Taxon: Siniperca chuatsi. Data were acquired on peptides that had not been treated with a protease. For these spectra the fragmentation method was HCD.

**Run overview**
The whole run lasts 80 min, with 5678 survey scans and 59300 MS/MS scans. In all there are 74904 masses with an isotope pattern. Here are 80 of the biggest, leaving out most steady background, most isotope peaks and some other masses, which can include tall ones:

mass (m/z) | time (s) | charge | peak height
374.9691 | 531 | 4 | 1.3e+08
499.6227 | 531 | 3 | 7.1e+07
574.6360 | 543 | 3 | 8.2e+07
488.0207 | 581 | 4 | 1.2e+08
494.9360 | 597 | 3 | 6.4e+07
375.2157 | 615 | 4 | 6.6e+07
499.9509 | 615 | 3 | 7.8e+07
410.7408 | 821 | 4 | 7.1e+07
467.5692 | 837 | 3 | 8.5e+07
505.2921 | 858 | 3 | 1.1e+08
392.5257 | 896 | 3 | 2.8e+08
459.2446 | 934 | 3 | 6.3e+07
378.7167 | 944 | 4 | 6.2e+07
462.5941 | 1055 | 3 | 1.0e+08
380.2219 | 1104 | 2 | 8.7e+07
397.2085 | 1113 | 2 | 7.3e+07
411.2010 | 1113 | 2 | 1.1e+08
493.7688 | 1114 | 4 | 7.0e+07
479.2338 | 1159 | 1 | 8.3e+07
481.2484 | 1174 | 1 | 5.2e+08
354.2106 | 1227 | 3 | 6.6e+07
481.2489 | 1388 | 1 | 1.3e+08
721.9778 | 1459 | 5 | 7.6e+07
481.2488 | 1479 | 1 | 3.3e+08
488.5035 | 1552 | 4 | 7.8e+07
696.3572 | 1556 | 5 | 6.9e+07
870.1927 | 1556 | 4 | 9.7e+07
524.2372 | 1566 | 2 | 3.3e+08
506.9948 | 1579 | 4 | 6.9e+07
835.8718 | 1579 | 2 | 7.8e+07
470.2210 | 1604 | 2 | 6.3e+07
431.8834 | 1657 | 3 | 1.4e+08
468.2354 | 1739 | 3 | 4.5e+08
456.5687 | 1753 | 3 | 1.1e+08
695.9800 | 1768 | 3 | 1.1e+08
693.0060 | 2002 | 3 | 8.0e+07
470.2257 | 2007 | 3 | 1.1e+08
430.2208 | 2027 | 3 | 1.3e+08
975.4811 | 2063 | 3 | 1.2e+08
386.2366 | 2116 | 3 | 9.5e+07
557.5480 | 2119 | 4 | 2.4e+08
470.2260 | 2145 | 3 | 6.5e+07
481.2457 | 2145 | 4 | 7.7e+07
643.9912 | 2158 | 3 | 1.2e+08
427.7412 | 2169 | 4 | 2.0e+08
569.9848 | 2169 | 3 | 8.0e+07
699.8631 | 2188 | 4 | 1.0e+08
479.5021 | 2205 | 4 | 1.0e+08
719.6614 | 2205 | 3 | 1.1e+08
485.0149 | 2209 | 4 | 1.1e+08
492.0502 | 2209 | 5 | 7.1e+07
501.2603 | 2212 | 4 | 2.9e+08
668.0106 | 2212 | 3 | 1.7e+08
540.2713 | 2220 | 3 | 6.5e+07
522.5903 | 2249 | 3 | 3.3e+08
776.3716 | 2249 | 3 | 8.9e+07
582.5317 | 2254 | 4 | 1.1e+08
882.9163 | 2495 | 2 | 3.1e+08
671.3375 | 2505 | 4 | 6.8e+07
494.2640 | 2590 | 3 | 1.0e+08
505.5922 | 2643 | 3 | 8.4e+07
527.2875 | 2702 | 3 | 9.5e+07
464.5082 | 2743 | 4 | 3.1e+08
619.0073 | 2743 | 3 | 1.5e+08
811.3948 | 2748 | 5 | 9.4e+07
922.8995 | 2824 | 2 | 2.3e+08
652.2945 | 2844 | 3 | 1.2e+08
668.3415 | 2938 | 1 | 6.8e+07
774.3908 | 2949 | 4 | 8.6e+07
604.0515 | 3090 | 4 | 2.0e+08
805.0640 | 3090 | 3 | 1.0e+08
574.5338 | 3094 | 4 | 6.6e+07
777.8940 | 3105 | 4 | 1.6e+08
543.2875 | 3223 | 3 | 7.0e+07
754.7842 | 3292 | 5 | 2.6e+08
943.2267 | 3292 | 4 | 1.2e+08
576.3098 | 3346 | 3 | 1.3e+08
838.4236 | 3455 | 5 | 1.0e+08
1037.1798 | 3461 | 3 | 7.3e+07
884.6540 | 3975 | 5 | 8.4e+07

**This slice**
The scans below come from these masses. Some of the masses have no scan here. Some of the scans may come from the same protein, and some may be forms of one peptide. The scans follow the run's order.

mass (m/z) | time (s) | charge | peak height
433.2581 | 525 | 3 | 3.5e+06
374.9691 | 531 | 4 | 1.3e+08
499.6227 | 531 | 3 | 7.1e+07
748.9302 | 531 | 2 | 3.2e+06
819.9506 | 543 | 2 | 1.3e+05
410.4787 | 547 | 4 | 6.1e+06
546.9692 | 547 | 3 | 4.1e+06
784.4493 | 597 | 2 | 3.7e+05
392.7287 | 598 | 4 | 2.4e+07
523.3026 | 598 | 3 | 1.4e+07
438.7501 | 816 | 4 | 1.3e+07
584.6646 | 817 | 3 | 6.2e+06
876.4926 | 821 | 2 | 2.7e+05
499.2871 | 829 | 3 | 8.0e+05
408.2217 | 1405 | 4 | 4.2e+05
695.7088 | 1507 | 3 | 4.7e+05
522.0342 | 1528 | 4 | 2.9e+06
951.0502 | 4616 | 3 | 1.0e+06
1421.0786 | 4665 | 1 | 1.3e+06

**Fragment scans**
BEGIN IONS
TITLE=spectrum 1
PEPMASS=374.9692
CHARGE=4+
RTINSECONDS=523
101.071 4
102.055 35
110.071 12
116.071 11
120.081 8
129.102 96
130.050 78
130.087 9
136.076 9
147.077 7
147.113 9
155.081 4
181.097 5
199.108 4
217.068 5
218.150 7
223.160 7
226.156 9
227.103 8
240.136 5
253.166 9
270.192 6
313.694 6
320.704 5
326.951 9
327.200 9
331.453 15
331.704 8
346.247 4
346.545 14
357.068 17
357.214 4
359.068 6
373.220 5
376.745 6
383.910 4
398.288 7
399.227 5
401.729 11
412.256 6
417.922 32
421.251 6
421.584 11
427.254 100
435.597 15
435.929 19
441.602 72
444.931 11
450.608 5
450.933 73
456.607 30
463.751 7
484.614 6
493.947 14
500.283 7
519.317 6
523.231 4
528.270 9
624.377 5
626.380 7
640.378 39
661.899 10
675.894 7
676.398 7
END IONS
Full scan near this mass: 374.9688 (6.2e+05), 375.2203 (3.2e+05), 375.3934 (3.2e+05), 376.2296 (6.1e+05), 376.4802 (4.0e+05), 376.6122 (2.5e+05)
Best candidate: LRKPEKERIEAQ
Posterior probability: 0.99
Other contenders: none
Protein: Fast skeletal muscle myosin heavy chain isoform 3 (G0YU50, Siniperca chuatsi)
Peak annotations:
  101.071 immonium Q
  102.055 immonium E
  130.050 y1-NH3
  147.077 y1
  253.166 b2-NH3
  270.192 b2
  346.545 b8+++
  376.745 b6++
  398.288 b3
  427.254 b10+++
  450.933 b11+++
  519.317 b8++
  624.377 b5
  640.378 b10++
  675.894 b11++
  676.398 b11++ isotope

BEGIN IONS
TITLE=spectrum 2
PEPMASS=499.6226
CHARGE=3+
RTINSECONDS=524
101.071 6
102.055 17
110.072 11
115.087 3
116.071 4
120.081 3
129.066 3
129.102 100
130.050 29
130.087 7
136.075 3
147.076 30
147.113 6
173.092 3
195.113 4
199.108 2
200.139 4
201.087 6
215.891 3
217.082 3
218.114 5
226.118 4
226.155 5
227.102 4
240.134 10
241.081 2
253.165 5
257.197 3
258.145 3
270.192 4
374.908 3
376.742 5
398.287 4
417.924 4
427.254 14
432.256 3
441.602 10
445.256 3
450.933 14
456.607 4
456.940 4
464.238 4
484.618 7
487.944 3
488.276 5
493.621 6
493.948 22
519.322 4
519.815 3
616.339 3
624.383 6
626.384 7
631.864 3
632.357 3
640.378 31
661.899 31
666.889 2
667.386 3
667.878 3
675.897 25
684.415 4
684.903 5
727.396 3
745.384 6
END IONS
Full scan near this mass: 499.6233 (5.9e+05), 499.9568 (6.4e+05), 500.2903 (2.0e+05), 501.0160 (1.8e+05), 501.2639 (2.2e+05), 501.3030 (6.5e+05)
Same neutral mass as scan 1, at another charge and at about the same time. Shared peaks include that scan's b2, b3, b5, b6++, b10++, b11++ and y1.
Best candidate: LRKPEKERIEAQ
Posterior probability: 0.99
Other contenders: none
Protein: Fast skeletal muscle myosin heavy chain isoform 3 (G0YU50, Siniperca chuatsi)
Peak annotations:
  101.071 immonium Q
  102.055 immonium E
  129.066 y1-H2O
  130.050 y1-NH3
  147.076 y1
  201.087 y2-NH3
  218.114 y2
  253.165 b2-NH3
  270.192 b2
  376.742 b6++
  398.287 b3
  432.256 b7-H2O++
  493.621 prec-H2O+++
  493.948 prec-NH3+++
  616.339 y5
  624.383 b5
  631.864 b10-NH3++
  640.378 b10++
  666.889 b11-H2O++
  667.386 b11-NH3++
  675.897 b11++
  745.384 y6

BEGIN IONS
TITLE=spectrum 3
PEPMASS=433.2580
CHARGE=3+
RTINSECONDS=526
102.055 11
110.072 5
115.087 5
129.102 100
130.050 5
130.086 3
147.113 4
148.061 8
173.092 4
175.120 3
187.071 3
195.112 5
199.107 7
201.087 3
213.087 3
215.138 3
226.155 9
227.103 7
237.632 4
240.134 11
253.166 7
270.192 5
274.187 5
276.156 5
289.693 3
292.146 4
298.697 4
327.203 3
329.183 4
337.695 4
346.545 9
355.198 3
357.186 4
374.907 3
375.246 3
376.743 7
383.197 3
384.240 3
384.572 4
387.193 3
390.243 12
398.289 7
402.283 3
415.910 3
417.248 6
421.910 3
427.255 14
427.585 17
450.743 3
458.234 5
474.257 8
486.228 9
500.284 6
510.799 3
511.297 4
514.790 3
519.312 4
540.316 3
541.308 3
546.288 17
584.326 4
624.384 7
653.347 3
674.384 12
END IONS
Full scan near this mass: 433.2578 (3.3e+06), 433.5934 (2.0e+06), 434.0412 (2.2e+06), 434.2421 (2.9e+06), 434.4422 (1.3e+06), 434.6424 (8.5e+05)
Compared with scan 2, this peptide measures about 199.09 Da lighter. The peaks in common include that scan's b2, b3, b5 and b6++. Moved by the same mass: scan 2's y5 to 417.248 (y3 here), y6 to 546.288 (y4 here).
Best candidate: LRKPEKERIE
Posterior probability: 0.99
Other contenders: none
Protein: Fast skeletal muscle myosin heavy chain isoform 3 (G0YU50, Siniperca chuatsi)
Peak annotations:
  102.055 immonium E
  130.050 y1-H2O
  148.061 y1
  253.166 b2-NH3
  270.192 b2
  329.183 y5-NH3++
  337.695 y5++
  355.198 internal KPE
  376.743 b6++
  398.289 b3
  417.248 y3
  427.255 prec-H2O+++
  427.585 prec-NH3+++
  450.743 y7++
  510.799 b8-NH3++
  511.297 internal RKPE
  514.790 y8++
  519.312 b8++
  546.288 y4
  584.326 y9-NH3++
  624.384 b5
  674.384 y5

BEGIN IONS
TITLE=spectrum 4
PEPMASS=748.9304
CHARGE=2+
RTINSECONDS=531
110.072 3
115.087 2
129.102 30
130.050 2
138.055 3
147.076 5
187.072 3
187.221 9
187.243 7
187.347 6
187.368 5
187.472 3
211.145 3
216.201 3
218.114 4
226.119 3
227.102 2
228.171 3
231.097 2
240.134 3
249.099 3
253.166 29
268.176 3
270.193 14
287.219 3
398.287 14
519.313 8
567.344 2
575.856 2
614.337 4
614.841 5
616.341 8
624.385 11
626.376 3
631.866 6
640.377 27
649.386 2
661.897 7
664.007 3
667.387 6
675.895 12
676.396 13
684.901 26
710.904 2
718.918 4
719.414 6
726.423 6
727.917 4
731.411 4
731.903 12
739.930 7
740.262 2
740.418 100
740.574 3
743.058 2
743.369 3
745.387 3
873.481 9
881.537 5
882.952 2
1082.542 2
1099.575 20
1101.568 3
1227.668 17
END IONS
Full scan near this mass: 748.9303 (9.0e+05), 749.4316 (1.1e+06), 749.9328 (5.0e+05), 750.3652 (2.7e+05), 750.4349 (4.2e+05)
Same neutral mass as scan 2, in a different charge state and at about the same time. The peaks in common include that scan's b3, b5, b10++, b11++, y1, y2, y5 and y6.
Best candidate: LRKPEKERIEAQ
Posterior probability: 0.99
Other contenders: none
Protein: Fast skeletal muscle myosin heavy chain isoform 3 (G0YU50, Siniperca chuatsi)
Peak annotations:
  130.050 y1-NH3
  147.076 y1
  218.114 y2
  227.102 internal PE
  253.166 b2-NH3
  270.193 b2
  398.287 b3
  519.313 b8++
  567.344 b9-NH3++
  575.856 b9++
  614.337 y10++
  614.841 y10++ isotope
  616.341 y5
  624.385 b5
  631.866 b10-NH3++
  640.377 b10++
  667.387 b11-NH3++
  675.895 b11++
  676.396 b11++ isotope
  739.930 prec-H2O++
  740.418 prec-NH3++
  745.387 y6
  873.481 y7
  1082.542 y9-NH3
  1099.575 y9
  1227.668 y10

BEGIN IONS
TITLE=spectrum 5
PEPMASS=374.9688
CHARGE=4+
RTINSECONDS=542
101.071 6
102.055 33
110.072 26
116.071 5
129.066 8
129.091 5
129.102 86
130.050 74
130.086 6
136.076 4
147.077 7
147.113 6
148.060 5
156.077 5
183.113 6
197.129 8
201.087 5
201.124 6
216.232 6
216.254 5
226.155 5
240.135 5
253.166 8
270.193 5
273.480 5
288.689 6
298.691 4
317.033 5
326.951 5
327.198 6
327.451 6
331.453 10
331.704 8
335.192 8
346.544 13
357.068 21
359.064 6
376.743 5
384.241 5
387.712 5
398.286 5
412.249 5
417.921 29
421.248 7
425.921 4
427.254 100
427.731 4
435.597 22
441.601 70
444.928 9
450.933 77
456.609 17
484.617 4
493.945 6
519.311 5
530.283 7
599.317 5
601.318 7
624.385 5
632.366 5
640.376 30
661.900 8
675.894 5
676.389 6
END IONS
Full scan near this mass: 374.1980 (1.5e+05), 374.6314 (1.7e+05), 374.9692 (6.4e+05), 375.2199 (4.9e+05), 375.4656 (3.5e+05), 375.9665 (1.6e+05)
Same neutral mass as scan 2, in a different charge state and at about the same time. The peaks in common include that scan's b2, b3, b5, b6++, b10++, b11++ and y1.
Best candidate: LRKPEKERIEAQ
Posterior probability: 0.99
Other contenders: none
Protein: Fast skeletal muscle myosin heavy chain isoform 3 (G0YU50, Siniperca chuatsi)
Peak annotations:
  101.071 immonium Q
  102.055 immonium E
  129.066 y1-H2O
  130.050 y1-NH3
  147.077 y1
  201.087 y2-NH3
  253.166 b2-NH3
  270.193 b2
  346.544 b8+++
  376.743 b6++
  384.241 b9+++
  398.286 b3
  427.254 b10+++
  450.933 b11+++
  519.311 b8++
  599.317 y5-NH3
  624.385 b5
  640.376 b10++
  675.894 b11++

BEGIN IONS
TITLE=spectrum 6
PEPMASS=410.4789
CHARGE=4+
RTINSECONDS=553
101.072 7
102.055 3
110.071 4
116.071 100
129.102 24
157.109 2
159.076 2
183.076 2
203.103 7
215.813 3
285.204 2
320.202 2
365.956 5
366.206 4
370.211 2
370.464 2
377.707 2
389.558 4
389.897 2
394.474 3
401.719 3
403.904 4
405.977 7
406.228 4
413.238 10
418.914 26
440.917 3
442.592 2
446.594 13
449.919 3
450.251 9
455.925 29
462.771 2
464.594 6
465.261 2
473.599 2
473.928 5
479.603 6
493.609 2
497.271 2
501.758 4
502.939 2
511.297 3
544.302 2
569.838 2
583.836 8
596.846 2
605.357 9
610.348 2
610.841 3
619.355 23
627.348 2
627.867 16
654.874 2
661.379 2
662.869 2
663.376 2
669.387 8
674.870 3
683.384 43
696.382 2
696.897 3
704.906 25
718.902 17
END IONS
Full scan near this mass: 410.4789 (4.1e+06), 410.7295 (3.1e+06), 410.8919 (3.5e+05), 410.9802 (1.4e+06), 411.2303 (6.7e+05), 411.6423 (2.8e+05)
Best candidate: RKPEKERIEAQASP
Posterior probability: 0.95
Other contenders: none
Protein: Fast skeletal muscle myosin heavy chain isoform 3 (G0YU50, Siniperca chuatsi)
Peak annotations:
  101.072 immonium Q
  102.055 immonium E
  116.071 y1
  159.076 internal AS
  203.103 y2
  285.204 b2
  320.202 b5++
  389.558 b9+++
  405.977 prec-H2O++++
  406.228 prec-H2O++++ isotope
  413.238 b10+++
  455.925 b11+++
  462.771 b7++
  479.603 b12+++
  511.297 b4
  583.836 b9++
  610.348 b10-H2O++
  610.841 b10-NH3++
  619.355 b10++
  674.870 b11-NH3++
  683.384 b11++
  718.902 b12++

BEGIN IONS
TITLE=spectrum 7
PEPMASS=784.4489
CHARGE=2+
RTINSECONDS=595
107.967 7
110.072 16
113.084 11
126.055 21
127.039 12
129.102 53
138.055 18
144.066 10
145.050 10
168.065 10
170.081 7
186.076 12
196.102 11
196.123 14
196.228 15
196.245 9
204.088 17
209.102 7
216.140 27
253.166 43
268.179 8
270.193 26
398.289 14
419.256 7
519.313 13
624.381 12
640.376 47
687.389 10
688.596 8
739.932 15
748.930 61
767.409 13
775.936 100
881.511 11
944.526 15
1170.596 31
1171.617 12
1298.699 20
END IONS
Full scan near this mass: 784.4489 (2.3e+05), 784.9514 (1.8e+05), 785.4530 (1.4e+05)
Relative to scan 1, the neutral mass is about 71.04 Da heavier. Recurring here: that scan's b2, b3, b5, b8++ and b10++.
Best candidate: LRKPEKERIEAQA
Posterior probability: 0.99
Other contenders: none
Protein: Fast skeletal muscle myosin heavy chain isoform 3 (G0YU50, Siniperca chuatsi)
Peak annotations:
  253.166 b2-NH3
  270.193 b2
  398.289 b3
  519.313 b8++
  624.381 b5
  640.376 b10++
  687.389 y6
  739.932 b12++
  775.936 prec-NH3++
  881.511 b7
  944.526 y8
  1170.596 y10
  1298.699 y11

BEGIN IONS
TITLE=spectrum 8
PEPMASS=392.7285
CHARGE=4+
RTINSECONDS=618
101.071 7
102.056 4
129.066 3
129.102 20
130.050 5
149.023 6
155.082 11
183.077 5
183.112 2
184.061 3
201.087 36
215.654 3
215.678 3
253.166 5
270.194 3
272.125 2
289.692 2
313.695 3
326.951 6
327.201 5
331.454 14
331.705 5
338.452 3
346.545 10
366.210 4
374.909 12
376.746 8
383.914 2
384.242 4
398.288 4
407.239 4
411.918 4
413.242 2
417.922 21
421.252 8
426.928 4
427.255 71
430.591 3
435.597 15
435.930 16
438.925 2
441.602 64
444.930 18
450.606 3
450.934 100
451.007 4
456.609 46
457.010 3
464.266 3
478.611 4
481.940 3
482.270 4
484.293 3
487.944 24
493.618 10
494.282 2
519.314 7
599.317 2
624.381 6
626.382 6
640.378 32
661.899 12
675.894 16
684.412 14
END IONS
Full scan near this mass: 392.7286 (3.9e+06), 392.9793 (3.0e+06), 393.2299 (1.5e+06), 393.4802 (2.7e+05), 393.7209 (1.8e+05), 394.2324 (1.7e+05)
Same neutral mass as scan 7, at another charge and at about the same time. Shared peaks include that scan's b2, b3, b5, b8++ and b10++.
Best candidate: LRKPEKERIEAQA
Posterior probability: 0.99
Other contenders: none
Protein: Fast skeletal muscle myosin heavy chain isoform 3 (G0YU50, Siniperca chuatsi)
Peak annotations:
  101.071 immonium Q
  102.056 immonium E
  201.087 y2-NH3
  253.166 b2-NH3
  270.194 b2
  272.125 y3-NH3
  346.545 b8+++
  376.746 b6++
  384.242 b9+++
  398.288 b3
  427.255 b10+++
  450.934 b11+++
  493.618 b12+++
  519.314 b8++
  624.381 b5
  640.378 b10++
  675.894 b11++

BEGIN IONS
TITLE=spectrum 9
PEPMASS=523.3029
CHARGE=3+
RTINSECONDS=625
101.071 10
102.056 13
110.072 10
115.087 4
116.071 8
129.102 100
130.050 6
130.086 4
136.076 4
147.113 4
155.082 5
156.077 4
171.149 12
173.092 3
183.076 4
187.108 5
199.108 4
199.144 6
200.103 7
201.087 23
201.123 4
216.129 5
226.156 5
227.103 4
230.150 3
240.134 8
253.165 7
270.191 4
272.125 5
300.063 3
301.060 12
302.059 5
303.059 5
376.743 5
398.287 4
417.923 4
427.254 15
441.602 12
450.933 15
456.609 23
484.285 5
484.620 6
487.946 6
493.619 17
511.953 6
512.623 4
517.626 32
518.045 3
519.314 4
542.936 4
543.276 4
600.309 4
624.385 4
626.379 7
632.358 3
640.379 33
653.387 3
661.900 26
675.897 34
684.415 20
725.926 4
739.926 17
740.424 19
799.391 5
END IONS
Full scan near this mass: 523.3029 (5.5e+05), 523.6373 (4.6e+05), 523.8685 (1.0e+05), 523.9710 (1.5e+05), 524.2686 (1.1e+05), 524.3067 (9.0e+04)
The same neutral mass as scan 8, at another charge and at about the same time. The peaks in common include that scan's b2, b3, b5, b6++, b8++, b10++ and b11++.
Best candidate: LRKPEKERIEAQA
Posterior probability: 0.99
Other contenders: none
Protein: Fast skeletal muscle myosin heavy chain isoform 3 (G0YU50, Siniperca chuatsi)
Peak annotations:
  101.071 immonium Q
  102.056 immonium E
  200.103 y2-H2O
  201.087 y2-NH3
  253.165 b2-NH3
  270.191 b2
  272.125 y3-NH3
  376.743 b6++
  398.287 b3
  517.626 prec-NH3+++
  519.314 b8++
  624.385 b5
  640.379 b10++
  675.897 b11++
  739.926 b12++
  740.424 b12++ isotope
  799.391 y7-NH3

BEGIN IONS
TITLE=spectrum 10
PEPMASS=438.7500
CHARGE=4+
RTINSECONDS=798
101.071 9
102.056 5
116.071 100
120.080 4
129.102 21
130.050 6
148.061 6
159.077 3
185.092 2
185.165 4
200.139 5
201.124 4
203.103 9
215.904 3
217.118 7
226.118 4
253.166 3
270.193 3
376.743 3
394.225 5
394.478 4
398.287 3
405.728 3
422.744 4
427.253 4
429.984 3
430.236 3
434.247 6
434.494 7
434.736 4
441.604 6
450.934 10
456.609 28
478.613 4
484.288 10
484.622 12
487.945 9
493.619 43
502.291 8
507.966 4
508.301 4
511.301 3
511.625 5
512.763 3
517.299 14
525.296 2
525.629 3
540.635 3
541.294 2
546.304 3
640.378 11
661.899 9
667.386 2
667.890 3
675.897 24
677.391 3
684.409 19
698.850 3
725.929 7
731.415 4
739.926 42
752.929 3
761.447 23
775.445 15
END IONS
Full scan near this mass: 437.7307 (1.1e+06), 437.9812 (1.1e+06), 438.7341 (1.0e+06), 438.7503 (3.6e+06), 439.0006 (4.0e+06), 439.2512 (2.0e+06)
Compared with scan 6, this peptide measures about 113.08 Da heavier. Recurring here: scan 6's y1 and y2. Shifted by that mass, divided by the ion's charge: scan 6's b2 to 398.287 (b3 here), b5++ to 376.743 (b6++ here), b9++ to 640.378 (b10++ here), b9+++ to 427.253 (b10+++ here), b10++ to 675.897 (b11++ here).
Best candidate: LRKPEKERIEAQASP
Posterior probability: 0.99
Other contenders: none
Protein: Fast skeletal muscle myosin heavy chain isoform 3 (G0YU50, Siniperca chuatsi)
Peak annotations:
  101.071 immonium Q
  102.056 immonium E
  116.071 y1
  159.077 internal AS
  185.092 y2-H2O
  203.103 y2
  253.166 b2-NH3
  270.193 b2
  376.743 b6++
  398.287 b3
  427.253 b10+++
  434.247 prec-H2O++++
  434.494 prec-NH3++++
  450.934 b11+++
  493.619 b12+++
  511.301 internal RKPE
  517.299 b13+++
  546.304 b14+++
  640.378 b10++
  667.386 b11-NH3++
  667.890 b11-NH3++ isotope
  675.897 b11++
  731.415 b12-NH3++
  739.926 b12++
  775.445 b13++

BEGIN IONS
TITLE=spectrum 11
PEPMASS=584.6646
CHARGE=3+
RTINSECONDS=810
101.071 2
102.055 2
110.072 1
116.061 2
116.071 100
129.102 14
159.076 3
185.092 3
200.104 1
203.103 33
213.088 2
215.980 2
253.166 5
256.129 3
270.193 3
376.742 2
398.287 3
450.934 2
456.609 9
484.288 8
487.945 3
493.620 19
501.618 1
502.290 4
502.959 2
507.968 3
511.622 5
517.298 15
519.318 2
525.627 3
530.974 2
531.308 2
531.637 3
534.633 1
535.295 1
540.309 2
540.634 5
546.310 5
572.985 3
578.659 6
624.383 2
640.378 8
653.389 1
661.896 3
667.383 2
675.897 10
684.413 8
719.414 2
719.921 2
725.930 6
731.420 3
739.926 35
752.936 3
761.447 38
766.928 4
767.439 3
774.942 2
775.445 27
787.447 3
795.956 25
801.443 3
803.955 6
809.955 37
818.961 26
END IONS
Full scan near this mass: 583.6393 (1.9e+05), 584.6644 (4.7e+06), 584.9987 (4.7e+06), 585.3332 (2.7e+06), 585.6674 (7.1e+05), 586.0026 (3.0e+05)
Same neutral mass as scan 10, at another charge and at about the same time. Recurring here: scan 10's b3, b6++, b10++, b11++, b12++, b13++, y1 and y2.
Best candidate: LRKPEKERIEAQASP
Posterior probability: 0.99
Other contenders: none
Protein: Fast skeletal muscle myosin heavy chain isoform 3 (G0YU50, Siniperca chuatsi)
Peak annotations:
  101.071 immonium Q
  102.055 immonium E
  116.071 y1
  159.076 internal AS
  185.092 y2-H2O
  200.104 internal AQ
  203.103 y2
  253.166 b2-NH3
  256.129 y3-H2O
  270.193 b2
  376.742 b6++
  398.287 b3
  519.318 b8++
  578.659 prec-H2O+++
  624.383 b5
  640.378 b10++
  667.383 b11-NH3++
  675.897 b11++
  731.420 b12-NH3++
  739.926 b12++
  766.928 b13-NH3++
  775.445 b13++
  809.955 b14-H2O++
  818.961 b14++

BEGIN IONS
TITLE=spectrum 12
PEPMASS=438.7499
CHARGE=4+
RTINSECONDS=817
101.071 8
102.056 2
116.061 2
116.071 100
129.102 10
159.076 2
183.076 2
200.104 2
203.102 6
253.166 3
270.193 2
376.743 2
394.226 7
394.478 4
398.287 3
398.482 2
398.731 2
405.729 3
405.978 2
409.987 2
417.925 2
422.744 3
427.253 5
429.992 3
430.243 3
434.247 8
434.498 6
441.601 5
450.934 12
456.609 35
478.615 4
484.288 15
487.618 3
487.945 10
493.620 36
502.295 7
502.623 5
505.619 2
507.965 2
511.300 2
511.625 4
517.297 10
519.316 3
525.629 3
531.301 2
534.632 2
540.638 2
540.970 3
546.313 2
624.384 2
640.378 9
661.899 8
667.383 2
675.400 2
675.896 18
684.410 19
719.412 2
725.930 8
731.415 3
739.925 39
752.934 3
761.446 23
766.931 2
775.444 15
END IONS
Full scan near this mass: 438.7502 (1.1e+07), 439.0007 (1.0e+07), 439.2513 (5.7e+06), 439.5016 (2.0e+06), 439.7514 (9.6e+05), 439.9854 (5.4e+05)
Same precursor as scan 10 and at about the same time. The peaks in common include scan 10's b11+++, b12++, b12+++, b13++, b13+++, b14+++, y1 and y2.
Best candidate: LRKPEKERIEAQASP
Posterior probability: 0.99
Other contenders: none
Protein: Fast skeletal muscle myosin heavy chain isoform 3 (G0YU50, Siniperca chuatsi)
Peak annotations:
  101.071 immonium Q
  102.056 immonium E
  116.071 y1
  159.076 internal AS
  200.104 internal AQ
  203.102 y2
  253.166 b2-NH3
  270.193 b2
  376.743 b6++
  398.287 b3
  427.253 b10+++
  434.247 prec-H2O++++
  434.498 prec-NH3++++
  450.934 b11+++
  493.620 b12+++
  511.300 internal RKPE
  517.297 b13+++
  519.316 b8++
  546.313 b14+++
  624.384 b5
  640.378 b10++
  667.383 b11-NH3++
  675.896 b11++
  731.415 b12-NH3++
  739.925 b12++
  766.931 b13-NH3++
  775.444 b13++

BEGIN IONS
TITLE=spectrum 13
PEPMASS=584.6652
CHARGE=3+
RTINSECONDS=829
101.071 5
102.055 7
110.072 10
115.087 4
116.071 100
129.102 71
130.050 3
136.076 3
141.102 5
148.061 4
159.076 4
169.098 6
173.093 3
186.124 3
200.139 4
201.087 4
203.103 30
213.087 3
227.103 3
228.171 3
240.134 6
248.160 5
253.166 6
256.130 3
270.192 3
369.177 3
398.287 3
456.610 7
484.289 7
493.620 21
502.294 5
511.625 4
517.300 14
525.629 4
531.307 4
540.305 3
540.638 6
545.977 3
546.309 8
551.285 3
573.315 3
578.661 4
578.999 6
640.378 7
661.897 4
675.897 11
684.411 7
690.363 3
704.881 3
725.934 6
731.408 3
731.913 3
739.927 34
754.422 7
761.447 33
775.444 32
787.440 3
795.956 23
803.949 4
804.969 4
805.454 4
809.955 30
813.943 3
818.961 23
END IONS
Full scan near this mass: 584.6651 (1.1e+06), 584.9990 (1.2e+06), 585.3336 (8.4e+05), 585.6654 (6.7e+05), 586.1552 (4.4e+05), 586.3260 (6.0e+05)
The same precursor as scan 11 and at about the same time. Shared peaks include that scan's b3, b10++, b11++, b12++, b13++, b14++, y1 and y2.
Best candidate: LRKPEKERIEAQASP
Posterior probability: 0.99
Other contenders: none
Protein: Fast skeletal muscle myosin heavy chain isoform 3 (G0YU50, Siniperca chuatsi)
Peak annotations:
  101.071 immonium Q
  102.055 immonium E
  116.071 y1
  159.076 internal AS
  173.093 internal EA-CO
  201.087 internal EA
  203.103 y2
  227.103 internal PE
  253.166 b2-NH3
  256.130 y3-H2O
  270.192 b2
  398.287 b3
  578.661 prec-H2O+++
  578.999 prec-H2O+++ isotope
  640.378 b10++
  675.897 b11++
  731.408 b12-NH3++
  731.913 b12-NH3++ isotope
  739.927 b12++
  775.444 b13++
  809.955 b14-H2O++
  818.961 b14++

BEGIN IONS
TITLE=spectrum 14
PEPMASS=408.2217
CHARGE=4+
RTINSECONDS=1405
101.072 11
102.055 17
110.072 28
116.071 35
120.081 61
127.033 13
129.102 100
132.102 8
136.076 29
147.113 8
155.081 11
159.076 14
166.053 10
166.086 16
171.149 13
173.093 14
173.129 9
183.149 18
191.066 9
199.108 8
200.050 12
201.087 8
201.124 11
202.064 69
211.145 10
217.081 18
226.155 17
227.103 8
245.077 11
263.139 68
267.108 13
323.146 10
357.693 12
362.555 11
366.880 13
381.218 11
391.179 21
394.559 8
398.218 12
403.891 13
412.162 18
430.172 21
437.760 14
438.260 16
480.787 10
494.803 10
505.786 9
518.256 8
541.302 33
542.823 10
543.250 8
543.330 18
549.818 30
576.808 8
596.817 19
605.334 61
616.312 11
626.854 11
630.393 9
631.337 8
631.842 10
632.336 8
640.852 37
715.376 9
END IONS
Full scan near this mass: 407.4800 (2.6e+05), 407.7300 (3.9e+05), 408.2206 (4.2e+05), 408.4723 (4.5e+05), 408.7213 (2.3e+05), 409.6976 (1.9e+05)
Best candidate: KPEKERIEAQASPF
Posterior probability: 0.98
Other contenders: none
Protein: Fast skeletal muscle myosin heavy chain isoform 3 (G0YU50, Siniperca chuatsi)
Peak annotations:
  101.072 immonium Q
  102.055 immonium E
  120.081 immonium F
  166.086 y1
  226.155 b2
  263.139 y2
  403.891 b10+++
  505.786 b8++
  541.302 b9++
  596.817 b10-NH3++
  605.334 b10++
  631.842 b11-H2O++
  632.336 b11-NH3++
  640.852 b11++

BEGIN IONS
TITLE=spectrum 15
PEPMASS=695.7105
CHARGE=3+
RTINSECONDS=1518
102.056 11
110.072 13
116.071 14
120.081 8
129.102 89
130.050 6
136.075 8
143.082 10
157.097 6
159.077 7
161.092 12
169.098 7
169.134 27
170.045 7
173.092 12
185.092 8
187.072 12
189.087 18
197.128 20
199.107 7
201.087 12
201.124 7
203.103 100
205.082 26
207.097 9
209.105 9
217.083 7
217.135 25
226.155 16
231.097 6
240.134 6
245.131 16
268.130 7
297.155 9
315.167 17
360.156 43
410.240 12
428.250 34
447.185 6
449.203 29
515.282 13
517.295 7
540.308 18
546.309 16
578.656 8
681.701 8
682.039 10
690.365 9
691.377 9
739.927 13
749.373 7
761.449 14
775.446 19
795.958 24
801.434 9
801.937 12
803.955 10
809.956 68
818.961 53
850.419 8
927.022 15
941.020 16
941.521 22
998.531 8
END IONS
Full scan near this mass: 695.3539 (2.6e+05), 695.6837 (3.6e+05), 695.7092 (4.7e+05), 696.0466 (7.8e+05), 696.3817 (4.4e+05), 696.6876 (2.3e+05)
Against scan 13, the neutral mass is about 333.14 Da heavier. Recurring here: scan 13's b12++, b13++ and b14++. Shifted by that mass: scan 13's y1 to 449.203 (y4 here).
Best candidate: LRKPEKERIEAQASPFDA
Posterior probability: 0.90
Other contenders: none
Protein: Fast skeletal muscle myosin heavy chain isoform 3 (G0YU50, Siniperca chuatsi)
Peak annotations:
  102.056 immonium E
  120.081 immonium F
  187.072 y2-H2O
  205.082 y2
  360.156 internal PFD
  447.185 internal SPFD
  449.203 y4
  739.927 b12++
  775.446 b13++
  809.956 b14-H2O++
  818.961 b14++
  941.020 b16++
  941.521 b16++ isotope
  998.531 b17++

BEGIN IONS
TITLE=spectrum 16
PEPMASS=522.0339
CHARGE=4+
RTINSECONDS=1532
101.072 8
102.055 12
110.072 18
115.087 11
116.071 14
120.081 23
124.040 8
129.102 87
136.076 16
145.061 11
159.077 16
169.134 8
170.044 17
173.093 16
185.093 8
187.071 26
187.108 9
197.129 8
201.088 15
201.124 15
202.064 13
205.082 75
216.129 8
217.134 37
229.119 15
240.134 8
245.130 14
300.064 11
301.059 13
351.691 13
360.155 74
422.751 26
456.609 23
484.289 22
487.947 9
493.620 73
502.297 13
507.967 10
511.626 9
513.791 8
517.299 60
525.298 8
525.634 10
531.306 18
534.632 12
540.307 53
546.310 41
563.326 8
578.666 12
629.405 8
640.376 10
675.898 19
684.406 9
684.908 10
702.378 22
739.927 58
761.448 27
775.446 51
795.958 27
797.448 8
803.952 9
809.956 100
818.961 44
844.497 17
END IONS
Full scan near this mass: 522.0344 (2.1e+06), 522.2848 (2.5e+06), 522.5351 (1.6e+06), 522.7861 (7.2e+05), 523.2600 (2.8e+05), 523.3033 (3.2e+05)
Same neutral mass as scan 15, in a different charge state and at about the same time. The peaks in common include that scan's b12++, b13++, b14++ and y2.
Best candidate: LRKPEKERIEAQASPFDA
Posterior probability: 0.90
Other contenders: none
Protein: Fast skeletal muscle myosin heavy chain isoform 3 (G0YU50, Siniperca chuatsi)
Peak annotations:
  101.072 immonium Q
  102.055 immonium E
  120.081 immonium F
  159.077 internal AS
  173.093 internal EA-CO
  185.093 internal SP
  187.071 y2-H2O
  201.088 internal EA
  205.082 y2
  217.134 internal PF-CO
  245.130 internal PF
  360.155 internal PFD
  493.620 b12+++
  517.299 b13+++
  546.310 b14+++
  578.666 b15+++
  640.376 b10++
  675.898 b11++
  739.927 b12++
  775.446 b13++
  809.956 b14-H2O++
  818.961 b14++

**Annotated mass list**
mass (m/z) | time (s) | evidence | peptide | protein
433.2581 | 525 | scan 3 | LRKPEKERIE | Fast skeletal muscle myosin heavy chain isoform 3 (G0YU50)
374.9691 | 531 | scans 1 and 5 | LRKPEKERIEAQ | Fast skeletal muscle myosin heavy chain isoform 3 (G0YU50)
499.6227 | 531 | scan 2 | LRKPEKERIEAQ | Fast skeletal muscle myosin heavy chain isoform 3 (G0YU50)
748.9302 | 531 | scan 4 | LRKPEKERIEAQ | Fast skeletal muscle myosin heavy chain isoform 3 (G0YU50)
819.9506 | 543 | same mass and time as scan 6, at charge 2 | RKPEKERIEAQASP | Fast skeletal muscle myosin heavy chain isoform 3 (G0YU50)
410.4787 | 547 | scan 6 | RKPEKERIEAQASP | Fast skeletal muscle myosin heavy chain isoform 3 (G0YU50)
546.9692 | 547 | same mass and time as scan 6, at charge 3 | RKPEKERIEAQASP | Fast skeletal muscle myosin heavy chain isoform 3 (G0YU50)
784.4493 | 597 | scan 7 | LRKPEKERIEAQA | Fast skeletal muscle myosin heavy chain isoform 3 (G0YU50)
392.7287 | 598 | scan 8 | LRKPEKERIEAQA | Fast skeletal muscle myosin heavy chain isoform 3 (G0YU50)
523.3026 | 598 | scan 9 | LRKPEKERIEAQA | Fast skeletal muscle myosin heavy chain isoform 3 (G0YU50)
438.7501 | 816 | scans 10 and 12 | LRKPEKERIEAQASP | Fast skeletal muscle myosin heavy chain isoform 3 (G0YU50)
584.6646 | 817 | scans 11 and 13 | LRKPEKERIEAQASP | Fast skeletal muscle myosin heavy chain isoform 3 (G0YU50)
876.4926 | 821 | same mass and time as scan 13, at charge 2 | LRKPEKERIEAQASP | Fast skeletal muscle myosin heavy chain isoform 3 (G0YU50)
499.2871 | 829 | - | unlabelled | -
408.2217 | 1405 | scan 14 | KPEKERIEAQASPF | Fast skeletal muscle myosin heavy chain isoform 3 (G0YU50)
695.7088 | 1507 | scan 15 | LRKPEKERIEAQASPFDA | Fast skeletal muscle myosin heavy chain isoform 3 (G0YU50)
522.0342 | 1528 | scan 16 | LRKPEKERIEAQASPFDA | Fast skeletal muscle myosin heavy chain isoform 3 (G0YU50)
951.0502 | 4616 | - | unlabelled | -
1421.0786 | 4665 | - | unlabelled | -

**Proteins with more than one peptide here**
- Scans 1, 2, 3, 4, 5, 6, 7, 8, 9, 10, 11, 12, 13, 14, 15 and 16: 7 peptides of Fast skeletal muscle myosin heavy chain isoform 3 (G0YU50, Siniperca chuatsi). These scans cover residues 17-34 of its 1937 residues.